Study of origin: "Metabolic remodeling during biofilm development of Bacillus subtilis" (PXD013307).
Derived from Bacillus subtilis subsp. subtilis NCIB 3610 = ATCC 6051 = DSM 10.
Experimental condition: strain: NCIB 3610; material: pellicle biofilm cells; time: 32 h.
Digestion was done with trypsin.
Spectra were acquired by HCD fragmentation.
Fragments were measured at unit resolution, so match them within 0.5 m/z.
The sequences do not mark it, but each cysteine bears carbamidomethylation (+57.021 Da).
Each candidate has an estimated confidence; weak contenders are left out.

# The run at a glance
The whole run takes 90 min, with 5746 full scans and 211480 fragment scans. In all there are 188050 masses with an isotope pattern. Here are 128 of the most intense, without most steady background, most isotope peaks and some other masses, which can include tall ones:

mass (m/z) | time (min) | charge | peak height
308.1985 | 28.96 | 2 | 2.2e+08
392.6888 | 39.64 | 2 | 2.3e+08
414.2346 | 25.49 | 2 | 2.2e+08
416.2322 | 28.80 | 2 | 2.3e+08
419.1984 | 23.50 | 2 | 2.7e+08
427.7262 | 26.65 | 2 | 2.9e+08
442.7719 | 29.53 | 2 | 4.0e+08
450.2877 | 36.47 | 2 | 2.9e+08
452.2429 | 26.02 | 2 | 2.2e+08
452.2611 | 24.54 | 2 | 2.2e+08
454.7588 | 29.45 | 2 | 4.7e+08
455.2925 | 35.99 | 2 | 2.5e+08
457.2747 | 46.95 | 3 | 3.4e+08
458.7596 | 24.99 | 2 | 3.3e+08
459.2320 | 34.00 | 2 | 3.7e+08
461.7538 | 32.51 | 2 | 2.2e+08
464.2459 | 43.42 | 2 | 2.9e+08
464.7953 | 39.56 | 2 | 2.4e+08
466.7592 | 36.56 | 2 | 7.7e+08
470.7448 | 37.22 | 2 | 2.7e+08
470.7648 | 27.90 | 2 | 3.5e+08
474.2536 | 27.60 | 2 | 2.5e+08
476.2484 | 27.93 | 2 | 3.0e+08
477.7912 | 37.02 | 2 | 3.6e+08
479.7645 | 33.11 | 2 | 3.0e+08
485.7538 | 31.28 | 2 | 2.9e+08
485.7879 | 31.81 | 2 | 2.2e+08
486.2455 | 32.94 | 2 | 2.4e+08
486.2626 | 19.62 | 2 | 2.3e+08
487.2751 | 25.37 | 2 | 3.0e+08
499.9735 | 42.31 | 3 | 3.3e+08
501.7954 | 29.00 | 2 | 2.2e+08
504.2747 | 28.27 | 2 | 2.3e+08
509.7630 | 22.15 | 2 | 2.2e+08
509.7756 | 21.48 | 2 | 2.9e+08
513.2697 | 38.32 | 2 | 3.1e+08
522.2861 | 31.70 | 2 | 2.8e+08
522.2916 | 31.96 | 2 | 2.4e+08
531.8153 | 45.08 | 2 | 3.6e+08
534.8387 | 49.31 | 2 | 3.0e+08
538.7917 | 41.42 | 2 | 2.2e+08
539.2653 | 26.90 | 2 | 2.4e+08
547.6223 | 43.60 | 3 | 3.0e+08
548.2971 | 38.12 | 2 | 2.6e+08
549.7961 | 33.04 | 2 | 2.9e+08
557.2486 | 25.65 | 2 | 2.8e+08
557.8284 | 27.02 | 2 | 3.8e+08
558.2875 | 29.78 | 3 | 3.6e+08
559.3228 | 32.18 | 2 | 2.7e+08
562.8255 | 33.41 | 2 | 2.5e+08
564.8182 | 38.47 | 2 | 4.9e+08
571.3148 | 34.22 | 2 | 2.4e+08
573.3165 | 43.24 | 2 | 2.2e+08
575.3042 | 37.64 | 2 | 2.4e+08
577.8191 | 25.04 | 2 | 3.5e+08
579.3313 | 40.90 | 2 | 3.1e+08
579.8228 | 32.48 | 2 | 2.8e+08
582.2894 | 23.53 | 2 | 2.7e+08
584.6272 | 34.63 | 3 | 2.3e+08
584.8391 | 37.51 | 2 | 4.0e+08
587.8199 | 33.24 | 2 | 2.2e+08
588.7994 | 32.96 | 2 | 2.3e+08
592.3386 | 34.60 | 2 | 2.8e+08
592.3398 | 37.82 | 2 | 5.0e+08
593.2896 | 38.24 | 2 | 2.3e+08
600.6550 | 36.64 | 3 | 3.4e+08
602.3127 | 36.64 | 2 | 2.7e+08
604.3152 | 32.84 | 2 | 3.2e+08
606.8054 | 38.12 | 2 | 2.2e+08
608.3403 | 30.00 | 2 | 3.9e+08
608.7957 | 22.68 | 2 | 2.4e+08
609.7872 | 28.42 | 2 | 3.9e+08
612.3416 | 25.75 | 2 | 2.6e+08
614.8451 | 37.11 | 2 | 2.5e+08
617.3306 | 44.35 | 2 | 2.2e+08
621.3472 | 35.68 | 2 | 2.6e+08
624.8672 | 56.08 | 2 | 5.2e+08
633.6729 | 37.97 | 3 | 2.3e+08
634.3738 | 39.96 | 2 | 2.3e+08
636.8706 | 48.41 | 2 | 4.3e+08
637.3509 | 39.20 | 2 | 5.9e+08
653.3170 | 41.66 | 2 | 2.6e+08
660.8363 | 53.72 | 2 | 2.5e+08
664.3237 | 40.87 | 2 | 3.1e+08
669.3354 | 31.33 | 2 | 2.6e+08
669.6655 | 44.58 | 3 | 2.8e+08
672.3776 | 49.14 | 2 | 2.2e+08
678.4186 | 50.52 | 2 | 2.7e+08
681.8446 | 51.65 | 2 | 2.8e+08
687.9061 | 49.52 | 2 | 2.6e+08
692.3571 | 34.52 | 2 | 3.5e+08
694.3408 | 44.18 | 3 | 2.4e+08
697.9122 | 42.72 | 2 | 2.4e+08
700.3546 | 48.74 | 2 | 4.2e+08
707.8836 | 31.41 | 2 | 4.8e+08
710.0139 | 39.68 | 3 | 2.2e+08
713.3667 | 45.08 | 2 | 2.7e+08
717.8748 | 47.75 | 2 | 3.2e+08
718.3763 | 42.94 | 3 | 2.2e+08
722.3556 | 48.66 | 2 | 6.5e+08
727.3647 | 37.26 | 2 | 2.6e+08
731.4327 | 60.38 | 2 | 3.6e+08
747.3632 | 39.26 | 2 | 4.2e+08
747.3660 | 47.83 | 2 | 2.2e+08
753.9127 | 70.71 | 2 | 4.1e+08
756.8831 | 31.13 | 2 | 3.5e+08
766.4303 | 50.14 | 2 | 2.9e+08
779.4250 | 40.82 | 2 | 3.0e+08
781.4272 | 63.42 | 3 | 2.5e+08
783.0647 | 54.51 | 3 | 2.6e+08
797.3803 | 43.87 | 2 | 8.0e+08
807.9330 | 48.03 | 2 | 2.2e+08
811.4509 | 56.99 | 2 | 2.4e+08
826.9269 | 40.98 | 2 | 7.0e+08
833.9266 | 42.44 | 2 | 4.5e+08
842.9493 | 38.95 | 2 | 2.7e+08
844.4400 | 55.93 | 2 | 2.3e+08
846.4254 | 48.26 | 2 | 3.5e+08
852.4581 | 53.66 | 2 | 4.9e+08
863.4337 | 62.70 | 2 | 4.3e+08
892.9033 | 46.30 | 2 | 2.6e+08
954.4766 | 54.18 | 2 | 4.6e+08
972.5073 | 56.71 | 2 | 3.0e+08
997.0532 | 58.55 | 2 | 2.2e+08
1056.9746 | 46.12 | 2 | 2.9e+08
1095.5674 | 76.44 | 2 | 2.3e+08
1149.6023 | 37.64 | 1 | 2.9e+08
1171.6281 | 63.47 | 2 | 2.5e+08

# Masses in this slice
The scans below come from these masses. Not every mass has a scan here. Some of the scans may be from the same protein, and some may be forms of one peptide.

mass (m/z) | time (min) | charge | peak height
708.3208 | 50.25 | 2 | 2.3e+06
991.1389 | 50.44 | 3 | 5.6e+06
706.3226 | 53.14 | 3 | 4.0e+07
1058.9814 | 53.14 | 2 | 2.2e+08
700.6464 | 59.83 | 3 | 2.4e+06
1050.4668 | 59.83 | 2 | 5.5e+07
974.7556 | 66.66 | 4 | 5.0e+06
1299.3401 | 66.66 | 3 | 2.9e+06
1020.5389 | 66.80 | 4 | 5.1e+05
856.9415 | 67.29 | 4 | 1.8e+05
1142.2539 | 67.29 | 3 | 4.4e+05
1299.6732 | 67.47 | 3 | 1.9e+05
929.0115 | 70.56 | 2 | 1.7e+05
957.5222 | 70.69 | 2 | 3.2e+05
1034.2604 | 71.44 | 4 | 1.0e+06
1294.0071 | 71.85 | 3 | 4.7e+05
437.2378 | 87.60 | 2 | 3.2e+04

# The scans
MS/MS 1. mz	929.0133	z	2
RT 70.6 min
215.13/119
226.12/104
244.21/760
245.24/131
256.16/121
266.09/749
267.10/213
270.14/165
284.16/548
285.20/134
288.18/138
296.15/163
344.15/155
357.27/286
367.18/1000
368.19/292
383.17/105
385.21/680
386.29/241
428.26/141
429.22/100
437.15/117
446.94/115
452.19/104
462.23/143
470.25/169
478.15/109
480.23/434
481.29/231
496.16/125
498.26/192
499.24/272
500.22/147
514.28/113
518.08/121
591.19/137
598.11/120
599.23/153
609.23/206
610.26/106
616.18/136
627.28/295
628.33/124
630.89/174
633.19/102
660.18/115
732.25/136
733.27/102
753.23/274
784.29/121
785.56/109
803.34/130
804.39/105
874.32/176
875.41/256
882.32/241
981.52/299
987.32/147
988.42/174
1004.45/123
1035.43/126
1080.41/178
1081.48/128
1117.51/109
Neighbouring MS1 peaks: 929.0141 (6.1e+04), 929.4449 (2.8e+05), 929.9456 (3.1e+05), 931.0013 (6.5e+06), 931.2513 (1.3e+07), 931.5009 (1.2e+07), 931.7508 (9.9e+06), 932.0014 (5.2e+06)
Ion assignments:
* 244.21 = y2
* 357.27 = y3
* 428.26 = y4
* 499.24 = y5
* 284.16 = b3
* 385.21 = b4
* 498.26 = b5
* 627.28 = b6
* 226.12 = y2-18
* 266.09 = b3-18
* 367.18 = b4-18
* 480.23 = b5-18
* 609.23 = b6-18
* 256.16 = a3
* 470.25 = a5
* 368.19 = b4-18 iso1
* 386.29 = b4 iso1
* 610.26 = b6-18 iso1
* 628.33 = b6 iso1
Top hit: PSVTIEPVSYWVAALPK [confident]
Source protein: Zinc chaperone YciC (yciC, P94400)

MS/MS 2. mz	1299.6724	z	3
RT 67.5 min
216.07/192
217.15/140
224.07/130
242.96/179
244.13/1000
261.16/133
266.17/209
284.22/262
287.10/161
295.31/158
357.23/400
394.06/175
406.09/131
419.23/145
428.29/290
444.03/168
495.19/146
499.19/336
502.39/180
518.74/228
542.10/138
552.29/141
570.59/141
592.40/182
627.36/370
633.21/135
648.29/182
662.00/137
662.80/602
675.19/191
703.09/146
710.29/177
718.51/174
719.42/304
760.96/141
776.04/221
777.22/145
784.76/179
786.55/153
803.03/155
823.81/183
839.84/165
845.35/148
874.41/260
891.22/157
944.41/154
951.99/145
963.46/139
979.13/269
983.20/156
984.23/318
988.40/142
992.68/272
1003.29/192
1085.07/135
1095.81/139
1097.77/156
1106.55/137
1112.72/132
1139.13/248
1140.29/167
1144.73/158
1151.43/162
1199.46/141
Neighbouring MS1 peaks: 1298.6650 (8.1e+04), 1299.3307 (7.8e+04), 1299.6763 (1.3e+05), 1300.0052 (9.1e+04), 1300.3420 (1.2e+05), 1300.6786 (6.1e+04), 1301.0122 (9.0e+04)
Ion assignments:
* 244.13 = y2
* 357.23 = y3
* 428.29 = y4
* 499.19 = y5
* 627.36 = b11^2+
* 662.80 = b12^2+
* 719.42 = b13^2+
* 776.04 = b14^2+
* 992.68 = b18^2+
Top hit: GIVWCASHNN[+0.9840]LALLM[+15.9949]SQAGPSVTIEPVSYWVAALPK [unlikely]; GIVWCASHN[+0.9840]NLALLM[+15.9949]SQAGPSVTIEPVSYWVAALPK [unlikely]; GIVWCASHNNLALLM[+15.9949]SQAGPSVTIEPVSYWVAALPK selected as M+1 [unlikely]
Source protein: Zinc chaperone YciC (yciC, P94400), if the peptide is right

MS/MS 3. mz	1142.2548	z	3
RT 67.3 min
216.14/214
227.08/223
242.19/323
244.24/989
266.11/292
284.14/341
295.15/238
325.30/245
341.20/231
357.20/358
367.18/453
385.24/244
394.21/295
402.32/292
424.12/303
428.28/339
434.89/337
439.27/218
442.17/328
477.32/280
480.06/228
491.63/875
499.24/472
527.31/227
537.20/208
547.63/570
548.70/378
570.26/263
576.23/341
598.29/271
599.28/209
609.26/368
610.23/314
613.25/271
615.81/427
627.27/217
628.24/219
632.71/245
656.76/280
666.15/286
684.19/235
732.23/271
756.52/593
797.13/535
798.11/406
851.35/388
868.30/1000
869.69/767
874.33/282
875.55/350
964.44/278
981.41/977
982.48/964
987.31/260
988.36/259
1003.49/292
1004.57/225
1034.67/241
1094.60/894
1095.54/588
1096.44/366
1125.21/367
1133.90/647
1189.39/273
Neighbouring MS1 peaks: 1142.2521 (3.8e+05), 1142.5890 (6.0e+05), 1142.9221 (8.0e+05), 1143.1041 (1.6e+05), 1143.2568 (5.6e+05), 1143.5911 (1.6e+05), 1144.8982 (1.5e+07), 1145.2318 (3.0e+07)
Compared with scan 1, the neutral mass is about 1567.73 Da heavier. The peaks in common include that scan's y2, y3, y4 and y5.
Ion assignments:
* 244.24 = y2
* 357.20 = y3
* 428.28 = y4
* 499.24 = y5
* 598.29 = y6
* 1034.67 = y9
* 615.81 = y11^2+
* 570.26 = b5
* 684.19 = b6
* 797.13 = b7
* 868.30 = b8
* 434.89 = b8^2+
* 981.41 = b9
* 1094.60 = b10
* 613.25 = b11^2+
* 656.76 = b12^2+
* 756.52 = b14^2+
* 227.08 = y2-17
* 666.15 = b6-18
* 964.44 = b9-17
* 1095.54 = b10 iso1
Top hit: CASHNNLALLMSQAGPSVTIEPVSYWVAALPK [confident]
Source protein: Zinc chaperone YciC (yciC, P94400)

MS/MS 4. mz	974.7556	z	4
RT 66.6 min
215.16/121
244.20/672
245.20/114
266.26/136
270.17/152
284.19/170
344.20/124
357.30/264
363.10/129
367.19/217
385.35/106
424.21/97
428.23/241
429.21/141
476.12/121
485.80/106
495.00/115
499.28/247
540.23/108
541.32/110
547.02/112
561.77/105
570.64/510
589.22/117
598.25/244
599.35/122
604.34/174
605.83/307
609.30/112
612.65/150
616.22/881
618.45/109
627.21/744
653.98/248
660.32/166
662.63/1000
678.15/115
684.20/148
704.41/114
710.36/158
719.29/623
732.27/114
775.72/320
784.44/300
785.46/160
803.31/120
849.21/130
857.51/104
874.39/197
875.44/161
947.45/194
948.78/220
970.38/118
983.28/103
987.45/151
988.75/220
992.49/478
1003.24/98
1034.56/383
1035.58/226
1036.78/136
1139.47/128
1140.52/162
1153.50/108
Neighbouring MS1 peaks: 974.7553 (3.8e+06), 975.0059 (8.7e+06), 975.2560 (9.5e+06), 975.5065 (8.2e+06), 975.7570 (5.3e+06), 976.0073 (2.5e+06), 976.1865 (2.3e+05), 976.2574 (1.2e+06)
Relative to scan 3, the neutral mass is about 471.25 Da heavier. Recurring here: scan 3's y2, y3, y4, y5 and y9.
Ion assignments:
* 244.20 = y2
* 357.30 = y3
* 428.23 = y4
* 499.28 = y5
* 784.44 = y7
* 947.45 = y8
* 1034.56 = y9
* 270.17 = b3
* 616.22 = b5
* 1139.47 = b10
* 570.64 = b10^2+
* 627.21 = b11^2+
* 662.63 = b12^2+
* 719.29 = b13^2+
* 775.72 = b14^2+
* 598.25 = b5-18 or y6
* 970.38 = p-18^4+
* 785.46 = y7 iso1
* 1035.58 = y9 iso1
Top hit: GIVWCASHNNLALLM[+15.9949]SQAGPSVTIEPVSYWVAALPK [probable]
Source protein: Zinc chaperone YciC (yciC, P94400)

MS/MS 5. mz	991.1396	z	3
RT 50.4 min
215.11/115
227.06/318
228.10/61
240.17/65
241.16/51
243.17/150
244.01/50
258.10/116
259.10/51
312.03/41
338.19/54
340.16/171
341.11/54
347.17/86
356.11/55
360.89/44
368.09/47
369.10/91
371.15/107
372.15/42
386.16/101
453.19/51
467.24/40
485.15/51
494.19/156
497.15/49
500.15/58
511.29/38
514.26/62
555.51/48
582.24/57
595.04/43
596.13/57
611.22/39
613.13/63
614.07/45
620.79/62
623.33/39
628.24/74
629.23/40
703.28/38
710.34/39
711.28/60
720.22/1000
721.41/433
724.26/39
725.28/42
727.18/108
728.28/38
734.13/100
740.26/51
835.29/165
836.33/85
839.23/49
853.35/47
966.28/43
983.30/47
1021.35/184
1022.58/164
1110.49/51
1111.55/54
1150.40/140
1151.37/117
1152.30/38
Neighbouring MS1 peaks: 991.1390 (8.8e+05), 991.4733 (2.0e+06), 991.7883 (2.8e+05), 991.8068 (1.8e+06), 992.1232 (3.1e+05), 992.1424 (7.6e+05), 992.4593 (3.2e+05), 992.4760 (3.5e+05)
Ion assignments:
* 347.17 = y3
* 494.19 = y4
* 623.33 = y5
* 720.22 = y6
* 835.29 = y7
* 1021.35 = y8
* 1150.40 = y9
* 243.17 = b2
* 371.15 = b3
* 500.15 = b4
* 628.24 = b5
* 727.18 = b6
* 1111.55 = b9
* 620.79 = b10^2+
* 734.13 = b12^2+
* 703.28 = y6-17
* 611.22 = b5-17
* 710.34 = b6-17
* 215.11 = a2
* 629.23 = b5 iso1
* 721.41 = y6 iso1
* 728.28 = b6 iso1
* 836.33 = y7 iso1
* 1151.37 = y9 iso1
Top hit: LEQEQVKQQEPEILEEWDPEFGDR [confident]
Source protein: Zinc chaperone YciC (yciC, P94400)

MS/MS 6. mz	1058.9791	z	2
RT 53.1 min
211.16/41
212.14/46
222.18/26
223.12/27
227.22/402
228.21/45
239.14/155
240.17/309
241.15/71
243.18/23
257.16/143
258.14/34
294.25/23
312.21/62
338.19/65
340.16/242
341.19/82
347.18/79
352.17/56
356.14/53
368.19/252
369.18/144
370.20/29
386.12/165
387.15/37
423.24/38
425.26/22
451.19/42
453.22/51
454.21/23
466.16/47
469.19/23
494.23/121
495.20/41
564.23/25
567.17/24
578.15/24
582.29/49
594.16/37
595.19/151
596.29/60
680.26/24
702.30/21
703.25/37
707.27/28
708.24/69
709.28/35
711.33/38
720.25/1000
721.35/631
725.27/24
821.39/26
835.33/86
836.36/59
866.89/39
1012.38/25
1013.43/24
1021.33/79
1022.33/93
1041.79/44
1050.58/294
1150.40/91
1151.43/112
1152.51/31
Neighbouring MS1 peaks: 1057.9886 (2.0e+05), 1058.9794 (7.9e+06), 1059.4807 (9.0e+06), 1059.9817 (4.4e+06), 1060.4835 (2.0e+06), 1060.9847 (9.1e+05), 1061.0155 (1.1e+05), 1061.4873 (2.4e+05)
Compared with scan 5, the neutral mass is about 854.45 Da lighter. The peaks in common include scan 5's y3, y4, y6, y7, y8 and y9. Moved by the same mass: that scan's b9 to 257.16 (b2 here).
Ion assignments:
* 347.18 = y3
* 494.23 = y4
* 720.25 = y6
* 835.33 = y7
* 1021.33 = y8
* 1150.40 = y9
* 257.16 = b2
* 386.12 = b3
* 725.27 = b6
* 702.30 = y6-18
* 703.25 = y6-17
* 239.14 = b2-18
* 240.17 = b2-17
* 368.19 = b3-18
* 466.16 = b4-17
* 594.16 = b5-18
* 595.19 = b5-17
* 707.27 = b6-18
* 708.24 = b6-17
* 821.39 = b7-17
* 387.15 = b3 iso1
* 495.20 = y4 iso1
* 596.29 = b5-17 iso1
* 709.28 = b6-17 iso1
* 836.36 = y7 iso1
Top hit: QQEPEILEEWDPEFGDR [confident]
Source protein: Zinc chaperone YciC (yciC, P94400)

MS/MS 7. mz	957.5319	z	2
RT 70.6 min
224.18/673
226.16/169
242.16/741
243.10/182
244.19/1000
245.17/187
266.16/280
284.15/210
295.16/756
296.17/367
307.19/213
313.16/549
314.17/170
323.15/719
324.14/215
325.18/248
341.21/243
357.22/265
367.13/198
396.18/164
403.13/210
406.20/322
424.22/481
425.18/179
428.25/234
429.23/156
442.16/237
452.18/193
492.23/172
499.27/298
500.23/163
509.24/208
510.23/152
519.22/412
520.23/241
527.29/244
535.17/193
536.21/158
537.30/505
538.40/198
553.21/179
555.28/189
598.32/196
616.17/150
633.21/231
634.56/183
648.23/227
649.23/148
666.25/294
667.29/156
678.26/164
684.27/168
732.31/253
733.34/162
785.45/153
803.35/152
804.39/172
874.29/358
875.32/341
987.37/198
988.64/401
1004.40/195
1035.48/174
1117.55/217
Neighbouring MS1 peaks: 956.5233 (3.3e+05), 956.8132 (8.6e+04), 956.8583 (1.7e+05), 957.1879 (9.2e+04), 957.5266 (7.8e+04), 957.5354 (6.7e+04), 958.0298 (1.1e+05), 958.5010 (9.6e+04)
Compared with scan 1, the neutral mass is about 57.04 Da heavier. Recurring here: that scan's y2, y3, y4 and y5. Moved by the same mass: scan 1's b3 to 341.21 (b4 here), b4 to 442.16 (b5 here), b5 to 555.28 (b6 here), b6 to 684.27 (b7 here).
Ion assignments:
* 244.19 = y2
* 357.22 = y3
* 428.25 = y4
* 499.27 = y5
* 598.32 = y6
* 242.16 = b3
* 341.21 = b4
* 442.16 = b5
* 555.28 = b6
* 684.27 = b7
* 226.16 = y2-18
* 323.15 = b4-18
* 424.22 = b5-18
* 537.30 = b6-18
* 666.25 = b7-18
* 313.16 = a4
* 527.29 = a6
* 425.18 = b5-18 iso1
* 538.40 = b6-18 iso1
* 667.29 = b7-18 iso1
Top hit: GPSVTIEPVSYWVAALPK [probable]
Source protein: Zinc chaperone YciC (yciC, P94400)

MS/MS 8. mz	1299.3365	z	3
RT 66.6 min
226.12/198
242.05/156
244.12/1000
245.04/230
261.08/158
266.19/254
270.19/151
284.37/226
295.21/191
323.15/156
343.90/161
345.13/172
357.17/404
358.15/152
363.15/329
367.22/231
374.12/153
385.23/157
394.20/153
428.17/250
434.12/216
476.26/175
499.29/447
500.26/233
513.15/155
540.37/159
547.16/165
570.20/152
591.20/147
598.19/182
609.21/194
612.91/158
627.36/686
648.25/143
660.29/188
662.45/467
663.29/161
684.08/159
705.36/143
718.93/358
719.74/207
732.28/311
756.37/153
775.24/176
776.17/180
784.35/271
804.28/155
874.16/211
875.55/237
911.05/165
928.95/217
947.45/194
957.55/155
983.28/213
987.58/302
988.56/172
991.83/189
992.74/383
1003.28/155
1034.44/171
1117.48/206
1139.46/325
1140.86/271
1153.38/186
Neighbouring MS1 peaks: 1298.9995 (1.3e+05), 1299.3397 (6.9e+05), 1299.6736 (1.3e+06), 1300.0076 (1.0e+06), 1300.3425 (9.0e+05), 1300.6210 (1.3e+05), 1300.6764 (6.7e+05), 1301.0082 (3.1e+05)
The same neutral mass as scan 4, in a different charge state and at about the same time. Recurring here: that scan's b12^2+, b13^2+, y2, y3, y5, y7, y8 and y9.
Ion assignments:
* 244.12 = y2
* 357.17 = y3
* 499.29 = y5
* 784.35 = y7
* 947.45 = y8
* 1034.44 = y9
* 928.95 = y17^2+
* 957.55 = y18^2+
* 992.74 = y19^2+
* 270.19 = b3
* 513.15 = b9^2+
* 1139.46 = b10
* 570.20 = b10^2+
* 662.45 = b12^2+
* 718.93 = b13^2+
* 226.12 = y2-18
* 242.05 = a3
* 428.17 = y4 or a4
* 598.19 = b5-18 or y6
Top hit: GIVWCASHNNLALLM[+15.9949]SQAGPSVTIEPVSYWVAALPK [confident]
Source protein: Zinc chaperone YciC (yciC, P94400)

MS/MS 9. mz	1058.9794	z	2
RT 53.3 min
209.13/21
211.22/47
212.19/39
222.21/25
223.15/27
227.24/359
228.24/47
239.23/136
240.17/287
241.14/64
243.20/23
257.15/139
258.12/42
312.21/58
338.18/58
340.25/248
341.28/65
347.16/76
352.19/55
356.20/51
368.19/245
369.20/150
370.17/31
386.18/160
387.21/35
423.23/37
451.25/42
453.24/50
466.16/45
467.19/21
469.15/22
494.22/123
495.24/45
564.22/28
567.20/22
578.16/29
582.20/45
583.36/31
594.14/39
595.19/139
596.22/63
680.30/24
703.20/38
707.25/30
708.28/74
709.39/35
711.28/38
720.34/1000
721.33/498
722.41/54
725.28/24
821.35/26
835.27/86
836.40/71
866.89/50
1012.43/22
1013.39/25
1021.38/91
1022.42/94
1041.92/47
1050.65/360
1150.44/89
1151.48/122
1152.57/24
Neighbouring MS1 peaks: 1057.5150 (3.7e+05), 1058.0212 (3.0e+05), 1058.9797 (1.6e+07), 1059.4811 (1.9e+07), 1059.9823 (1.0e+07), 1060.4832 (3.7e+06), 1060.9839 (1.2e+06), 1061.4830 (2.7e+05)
Same precursor as scan 6 and at about the same time. Recurring here: scan 6's b3, b6, y3, y4, y6, y7, y8 and y9.
Ion assignments:
* 347.16 = y3
* 494.22 = y4
* 720.34 = y6
* 835.27 = y7
* 1021.38 = y8
* 1150.44 = y9
* 257.15 = b2
* 386.18 = b3
* 725.28 = b6
* 239.23 = b2-18
* 240.17 = b2-17
* 368.19 = b3-18
* 466.16 = b4-17
* 595.19 = b5-17
* 707.25 = b6-18
* 708.28 = b6-17
* 821.35 = b7-17
* 387.21 = b3 iso1
* 495.24 = y4 iso1
* 596.22 = b5-17 iso1
* 709.39 = b6-17 iso1
* 721.33 = y6 iso1
Top hit: QQEPEILEEWDPEFGDR [confident]
Source protein: Zinc chaperone YciC (yciC, P94400)

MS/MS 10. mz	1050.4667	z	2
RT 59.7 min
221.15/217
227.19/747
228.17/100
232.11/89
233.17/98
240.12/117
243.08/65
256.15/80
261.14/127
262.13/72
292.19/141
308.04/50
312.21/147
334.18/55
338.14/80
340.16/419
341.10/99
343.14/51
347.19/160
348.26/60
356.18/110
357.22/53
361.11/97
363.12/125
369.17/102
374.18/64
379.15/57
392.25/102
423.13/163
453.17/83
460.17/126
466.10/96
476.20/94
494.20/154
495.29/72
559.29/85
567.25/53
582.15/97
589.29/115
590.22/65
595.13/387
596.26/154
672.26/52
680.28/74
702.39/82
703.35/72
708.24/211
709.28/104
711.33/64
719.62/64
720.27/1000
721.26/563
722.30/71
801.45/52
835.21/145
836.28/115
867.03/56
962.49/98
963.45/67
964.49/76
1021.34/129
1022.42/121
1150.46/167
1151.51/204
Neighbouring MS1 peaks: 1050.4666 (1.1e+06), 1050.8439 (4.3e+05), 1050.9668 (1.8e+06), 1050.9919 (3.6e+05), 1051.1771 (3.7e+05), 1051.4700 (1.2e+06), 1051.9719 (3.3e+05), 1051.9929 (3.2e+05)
Relative to scan 6, this peptide measures about 17.02 Da lighter. The peaks in common include scan 6's y3, y4, y6, y7, y8 and y9. Moved by the same mass: that scan's b2 to 240.12, b3 to 369.17, b6 to 708.24.
Ion assignments:
* 347.19 = y3
* 494.20 = y4
* 720.27 = y6
* 835.21 = y7
* 1021.34 = y8
* 1150.46 = y9
* 240.12 = b2
* 369.17 = b3
* 466.10 = b4
* 595.13 = b5
* 708.24 = b6
* 476.20 = y4-18
* 567.25 = a5
* 680.28 = a6
* 596.26 = b5 iso1
* 709.28 = b6 iso1
* 721.26 = y6 iso1
Top hit: [-17.0265]-QQEPEILEEWDPEFGDR [confident]
Source protein: Zinc chaperone YciC (yciC, P94400)

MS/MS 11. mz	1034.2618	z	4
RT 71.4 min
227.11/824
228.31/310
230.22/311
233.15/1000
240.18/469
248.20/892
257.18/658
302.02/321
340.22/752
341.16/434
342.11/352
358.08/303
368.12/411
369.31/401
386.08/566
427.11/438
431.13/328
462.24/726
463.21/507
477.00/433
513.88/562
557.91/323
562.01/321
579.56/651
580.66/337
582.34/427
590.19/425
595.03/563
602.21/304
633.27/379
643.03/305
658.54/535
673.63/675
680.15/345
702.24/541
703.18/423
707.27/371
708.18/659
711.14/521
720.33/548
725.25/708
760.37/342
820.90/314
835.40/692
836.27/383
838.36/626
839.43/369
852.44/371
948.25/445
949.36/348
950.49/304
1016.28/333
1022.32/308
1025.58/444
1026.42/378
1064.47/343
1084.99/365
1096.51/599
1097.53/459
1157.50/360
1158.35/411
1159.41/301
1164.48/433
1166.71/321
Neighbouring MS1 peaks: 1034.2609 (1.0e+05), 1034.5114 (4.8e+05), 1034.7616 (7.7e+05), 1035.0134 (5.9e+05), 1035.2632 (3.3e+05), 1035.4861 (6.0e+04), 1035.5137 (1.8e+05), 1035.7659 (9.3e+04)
Ion assignments:
* 248.20 = y2
* 462.24 = y4
* 720.33 = y6
* 835.40 = y7
* 1164.48 = y10
* 386.08 = b3
* 725.25 = b6
* 838.36 = b7
* 1157.50 = b19^2+
* 358.08 = a3
* 1096.51 = b9 or y19^2+
* 836.27 = y7 iso1
* 839.43 = b7 iso1
Top hit: QQEPEILEEWDPEFGDRLTQLVFIGTDLDEETITK [probable]
Source protein: Zinc chaperone YciC (yciC, P94400)

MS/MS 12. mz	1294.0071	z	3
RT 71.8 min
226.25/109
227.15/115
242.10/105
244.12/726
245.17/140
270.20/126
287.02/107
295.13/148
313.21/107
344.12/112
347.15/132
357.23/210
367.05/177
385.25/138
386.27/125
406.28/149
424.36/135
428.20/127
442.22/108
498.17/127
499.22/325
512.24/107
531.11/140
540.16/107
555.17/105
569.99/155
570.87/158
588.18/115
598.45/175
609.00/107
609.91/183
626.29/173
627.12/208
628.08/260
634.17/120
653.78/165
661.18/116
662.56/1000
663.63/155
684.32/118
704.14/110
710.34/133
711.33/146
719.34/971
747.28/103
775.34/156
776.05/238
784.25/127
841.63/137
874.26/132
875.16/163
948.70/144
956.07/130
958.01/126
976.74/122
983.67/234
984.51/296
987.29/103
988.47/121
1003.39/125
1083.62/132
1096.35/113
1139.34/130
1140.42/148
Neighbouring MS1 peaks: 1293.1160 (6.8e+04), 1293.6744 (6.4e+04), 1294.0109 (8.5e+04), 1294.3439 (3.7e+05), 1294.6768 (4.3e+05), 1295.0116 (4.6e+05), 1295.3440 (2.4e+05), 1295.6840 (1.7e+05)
Relative to scan 8, the neutral mass is about 15.99 Da lighter. The peaks in common include that scan's b3, b10, b12^2+, b13^2+, y2, y3 and y5.
Ion assignments:
* 244.12 = y2
* 357.23 = y3
* 428.20 = y4
* 499.22 = y5
* 598.45 = y6
* 270.20 = b3
* 1139.34 = b10
* 662.56 = b12^2+
* 719.34 = b13^2+
* 775.34 = b14^2+
* 227.15 = y2-17
* 242.10 = a3
* 948.70 = b17^2+ or y18-18^2+
Top hit: GIVWCASHNNLALLMSQAGPSVTIEPVSYWVAALPK [probable]
Source protein: Zinc chaperone YciC (yciC, P94400)

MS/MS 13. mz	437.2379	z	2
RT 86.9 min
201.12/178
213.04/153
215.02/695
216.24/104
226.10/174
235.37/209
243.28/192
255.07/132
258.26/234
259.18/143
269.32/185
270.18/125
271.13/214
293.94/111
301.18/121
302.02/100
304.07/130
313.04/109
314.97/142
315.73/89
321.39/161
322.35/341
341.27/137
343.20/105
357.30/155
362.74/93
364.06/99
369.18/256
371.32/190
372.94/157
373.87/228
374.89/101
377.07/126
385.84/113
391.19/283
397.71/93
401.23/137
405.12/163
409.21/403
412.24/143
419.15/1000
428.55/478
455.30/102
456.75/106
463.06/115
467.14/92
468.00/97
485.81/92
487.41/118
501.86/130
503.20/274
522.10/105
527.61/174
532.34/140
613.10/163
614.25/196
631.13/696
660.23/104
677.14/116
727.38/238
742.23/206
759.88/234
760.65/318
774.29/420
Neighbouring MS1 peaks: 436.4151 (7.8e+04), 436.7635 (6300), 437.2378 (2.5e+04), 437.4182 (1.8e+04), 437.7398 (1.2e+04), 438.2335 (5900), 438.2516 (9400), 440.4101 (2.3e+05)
Ion assignments:
* 503.20 = y4
* 631.13 = y5
* 760.65 = y6
* 371.32 = b3
* 727.38 = b6
* 215.02 = a2
* 343.20 = a3
* 243.28 = b2 or y4-18^2+
* 428.55 = p-18^2+
Top hit: LEQEQVK [probable]
Source protein: Zinc chaperone YciC (yciC, P94400)

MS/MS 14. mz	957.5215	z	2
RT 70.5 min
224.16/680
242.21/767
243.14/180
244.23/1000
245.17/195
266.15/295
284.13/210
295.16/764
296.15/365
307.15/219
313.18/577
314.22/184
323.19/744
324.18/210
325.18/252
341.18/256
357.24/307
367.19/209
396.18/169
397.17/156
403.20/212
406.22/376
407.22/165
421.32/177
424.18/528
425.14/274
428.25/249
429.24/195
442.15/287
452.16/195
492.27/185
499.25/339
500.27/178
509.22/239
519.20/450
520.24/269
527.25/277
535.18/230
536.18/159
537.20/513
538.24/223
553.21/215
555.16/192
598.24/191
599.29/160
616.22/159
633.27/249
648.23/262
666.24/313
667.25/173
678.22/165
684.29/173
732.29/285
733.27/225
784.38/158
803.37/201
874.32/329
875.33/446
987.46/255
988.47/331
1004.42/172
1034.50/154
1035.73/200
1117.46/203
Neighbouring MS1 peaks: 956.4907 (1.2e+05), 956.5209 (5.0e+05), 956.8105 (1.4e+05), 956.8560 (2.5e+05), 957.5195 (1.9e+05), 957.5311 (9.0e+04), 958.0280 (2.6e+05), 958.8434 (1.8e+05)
Same precursor as scan 7 and at about the same time. The peaks in common include scan 7's b5, b6, b7, y2, y3, y4, y5 and y6.
Ion assignments:
* 244.23 = y2
* 357.24 = y3
* 428.25 = y4
* 499.25 = y5
* 598.24 = y6
* 784.38 = y7
* 1034.50 = y9
* 242.21 = b3
* 341.18 = b4
* 442.15 = b5
* 555.16 = b6
* 684.29 = b7
* 224.16 = b3-18
* 323.19 = b4-18
* 424.18 = b5-18
* 537.20 = b6-18
* 666.24 = b7-18
* 313.18 = a4
* 527.25 = a6
* 538.24 = b6-18 iso1
* 667.25 = b7-18 iso1
Top hit: GPSVTIEPVSYWVAALPK [confident]
Source protein: Zinc chaperone YciC (yciC, P94400)

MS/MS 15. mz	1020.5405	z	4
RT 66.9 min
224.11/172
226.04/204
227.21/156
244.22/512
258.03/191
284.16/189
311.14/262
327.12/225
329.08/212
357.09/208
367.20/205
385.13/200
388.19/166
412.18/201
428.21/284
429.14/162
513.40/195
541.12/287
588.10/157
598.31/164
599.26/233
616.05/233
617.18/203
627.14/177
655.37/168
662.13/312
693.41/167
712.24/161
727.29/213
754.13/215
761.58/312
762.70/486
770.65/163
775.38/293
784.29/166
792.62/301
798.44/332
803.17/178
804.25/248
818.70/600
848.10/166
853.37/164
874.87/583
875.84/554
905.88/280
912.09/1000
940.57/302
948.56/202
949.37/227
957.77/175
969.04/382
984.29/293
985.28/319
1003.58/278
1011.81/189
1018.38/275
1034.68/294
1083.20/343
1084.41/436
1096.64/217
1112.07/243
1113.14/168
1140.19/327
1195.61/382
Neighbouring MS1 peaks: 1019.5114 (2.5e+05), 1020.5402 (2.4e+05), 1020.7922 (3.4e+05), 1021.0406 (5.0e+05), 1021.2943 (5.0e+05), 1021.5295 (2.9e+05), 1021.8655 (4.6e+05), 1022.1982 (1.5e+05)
Against scan 12, this peptide measures about 199.13 Da heavier. The peaks in common include that scan's y2, y4 and y6. Shifted by that mass, divided by the ion's charge: that scan's b13^2+ to 818.70 (b15^2+ here), b14^2+ to 874.87 (b16^2+ here).
Ion assignments:
* 244.22 = y2
* 428.21 = y4
* 598.31 = y6
* 1034.68 = y9
* 616.05 = y11^2+
* 957.77 = y18^2+
* 655.37 = b6
* 818.70 = b15^2+
* 874.87 = b16^2+
* 940.57 = b17^2+
* 1112.07 = b21^2+
* 798.44 = b7-17
* 984.29 = b18^2+ or y19-18^2+
Top hit: AKGIVWCASHNNLALLMSQAGPSVTIEPVSYWVAALPK [probable]
Source protein: Zinc chaperone YciC (yciC, P94400)

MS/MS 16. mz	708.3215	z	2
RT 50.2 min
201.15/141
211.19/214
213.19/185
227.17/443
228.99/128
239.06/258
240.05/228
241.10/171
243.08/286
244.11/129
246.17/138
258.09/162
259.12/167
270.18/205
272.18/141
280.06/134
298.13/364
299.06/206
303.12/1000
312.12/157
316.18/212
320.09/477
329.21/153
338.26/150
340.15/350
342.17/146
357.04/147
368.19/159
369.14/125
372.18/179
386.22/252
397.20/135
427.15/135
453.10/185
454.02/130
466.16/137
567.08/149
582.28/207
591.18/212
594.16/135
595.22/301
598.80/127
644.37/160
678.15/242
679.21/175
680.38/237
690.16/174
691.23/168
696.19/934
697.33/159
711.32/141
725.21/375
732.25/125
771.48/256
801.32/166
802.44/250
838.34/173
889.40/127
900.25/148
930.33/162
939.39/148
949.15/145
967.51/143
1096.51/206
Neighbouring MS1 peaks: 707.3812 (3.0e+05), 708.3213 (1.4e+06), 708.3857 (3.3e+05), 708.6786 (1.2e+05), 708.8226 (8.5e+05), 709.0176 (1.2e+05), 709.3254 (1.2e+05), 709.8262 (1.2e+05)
Compared with scan 6, the neutral mass is about 701.32 Da lighter. The peaks in common include that scan's b3 and b6. Shifted by that mass: scan 6's y8 to 320.09 (y2 here).
Ion assignments:
* 320.09 = y2
* 386.22 = b3
* 725.21 = b6
* 838.34 = b7
* 967.51 = b8
* 1096.51 = b9
* 239.06 = b2-18
* 368.19 = b3-18
* 466.16 = b4-17
* 594.16 = b5-18
* 595.22 = b5-17
* 228.99 = a2
Top hit: QQEPEILEEWD [confident]
Source protein: Zinc chaperone YciC (yciC, P94400)

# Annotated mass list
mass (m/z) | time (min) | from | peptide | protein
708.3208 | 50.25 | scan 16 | QQEPEILEEWD | yciC
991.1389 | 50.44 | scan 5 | LEQEQVKQQEPEILEEWDPEFGDR | yciC
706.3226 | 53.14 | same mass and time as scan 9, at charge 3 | QQEPEILEEWDPEFGDR | yciC
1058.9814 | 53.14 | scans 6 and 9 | QQEPEILEEWDPEFGDR | yciC
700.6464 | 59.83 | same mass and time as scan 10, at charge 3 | [-17.0265]-QQEPEILEEWDPEFGDR | yciC
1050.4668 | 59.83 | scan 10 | [-17.0265]-QQEPEILEEWDPEFGDR | yciC
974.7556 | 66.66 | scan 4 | GIVWCASHNNLALLM[+15.9949]SQAGPSVTIEPVSYWVAALPK | yciC
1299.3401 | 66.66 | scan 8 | GIVWCASHNNLALLM[+15.9949]SQAGPSVTIEPVSYWVAALPK | yciC
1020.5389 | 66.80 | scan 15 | AKGIVWCASHNNLALLMSQAGPSVTIEPVSYWVAALPK | yciC
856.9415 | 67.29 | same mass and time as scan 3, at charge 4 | CASHNNLALLMSQAGPSVTIEPVSYWVAALPK | yciC
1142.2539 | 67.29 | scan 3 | CASHNNLALLMSQAGPSVTIEPVSYWVAALPK | yciC
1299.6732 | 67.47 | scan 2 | GIVWCASHNN[+0.9840]LALLM[+15.9949]SQAGPSVTIEPVSYWVAALPK (only a guess) | yciC, if the peptide is right
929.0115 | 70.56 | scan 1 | PSVTIEPVSYWVAALPK | yciC
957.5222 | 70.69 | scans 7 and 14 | GPSVTIEPVSYWVAALPK | yciC
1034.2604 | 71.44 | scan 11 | QQEPEILEEWDPEFGDRLTQLVFIGTDLDEETITK | yciC
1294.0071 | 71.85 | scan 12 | GIVWCASHNNLALLMSQAGPSVTIEPVSYWVAALPK | yciC
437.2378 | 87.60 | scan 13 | LEQEQVK | yciC

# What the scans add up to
- Scans 1, 3, 4, 5, 6, 7, 8, 9, 10, 11, 12, 13, 14, 15 and 16: 10 peptides of Zinc chaperone YciC (yciC, P94400). These scans cover residues 289-368 of its 397 residues. Scan 2 may belong here too.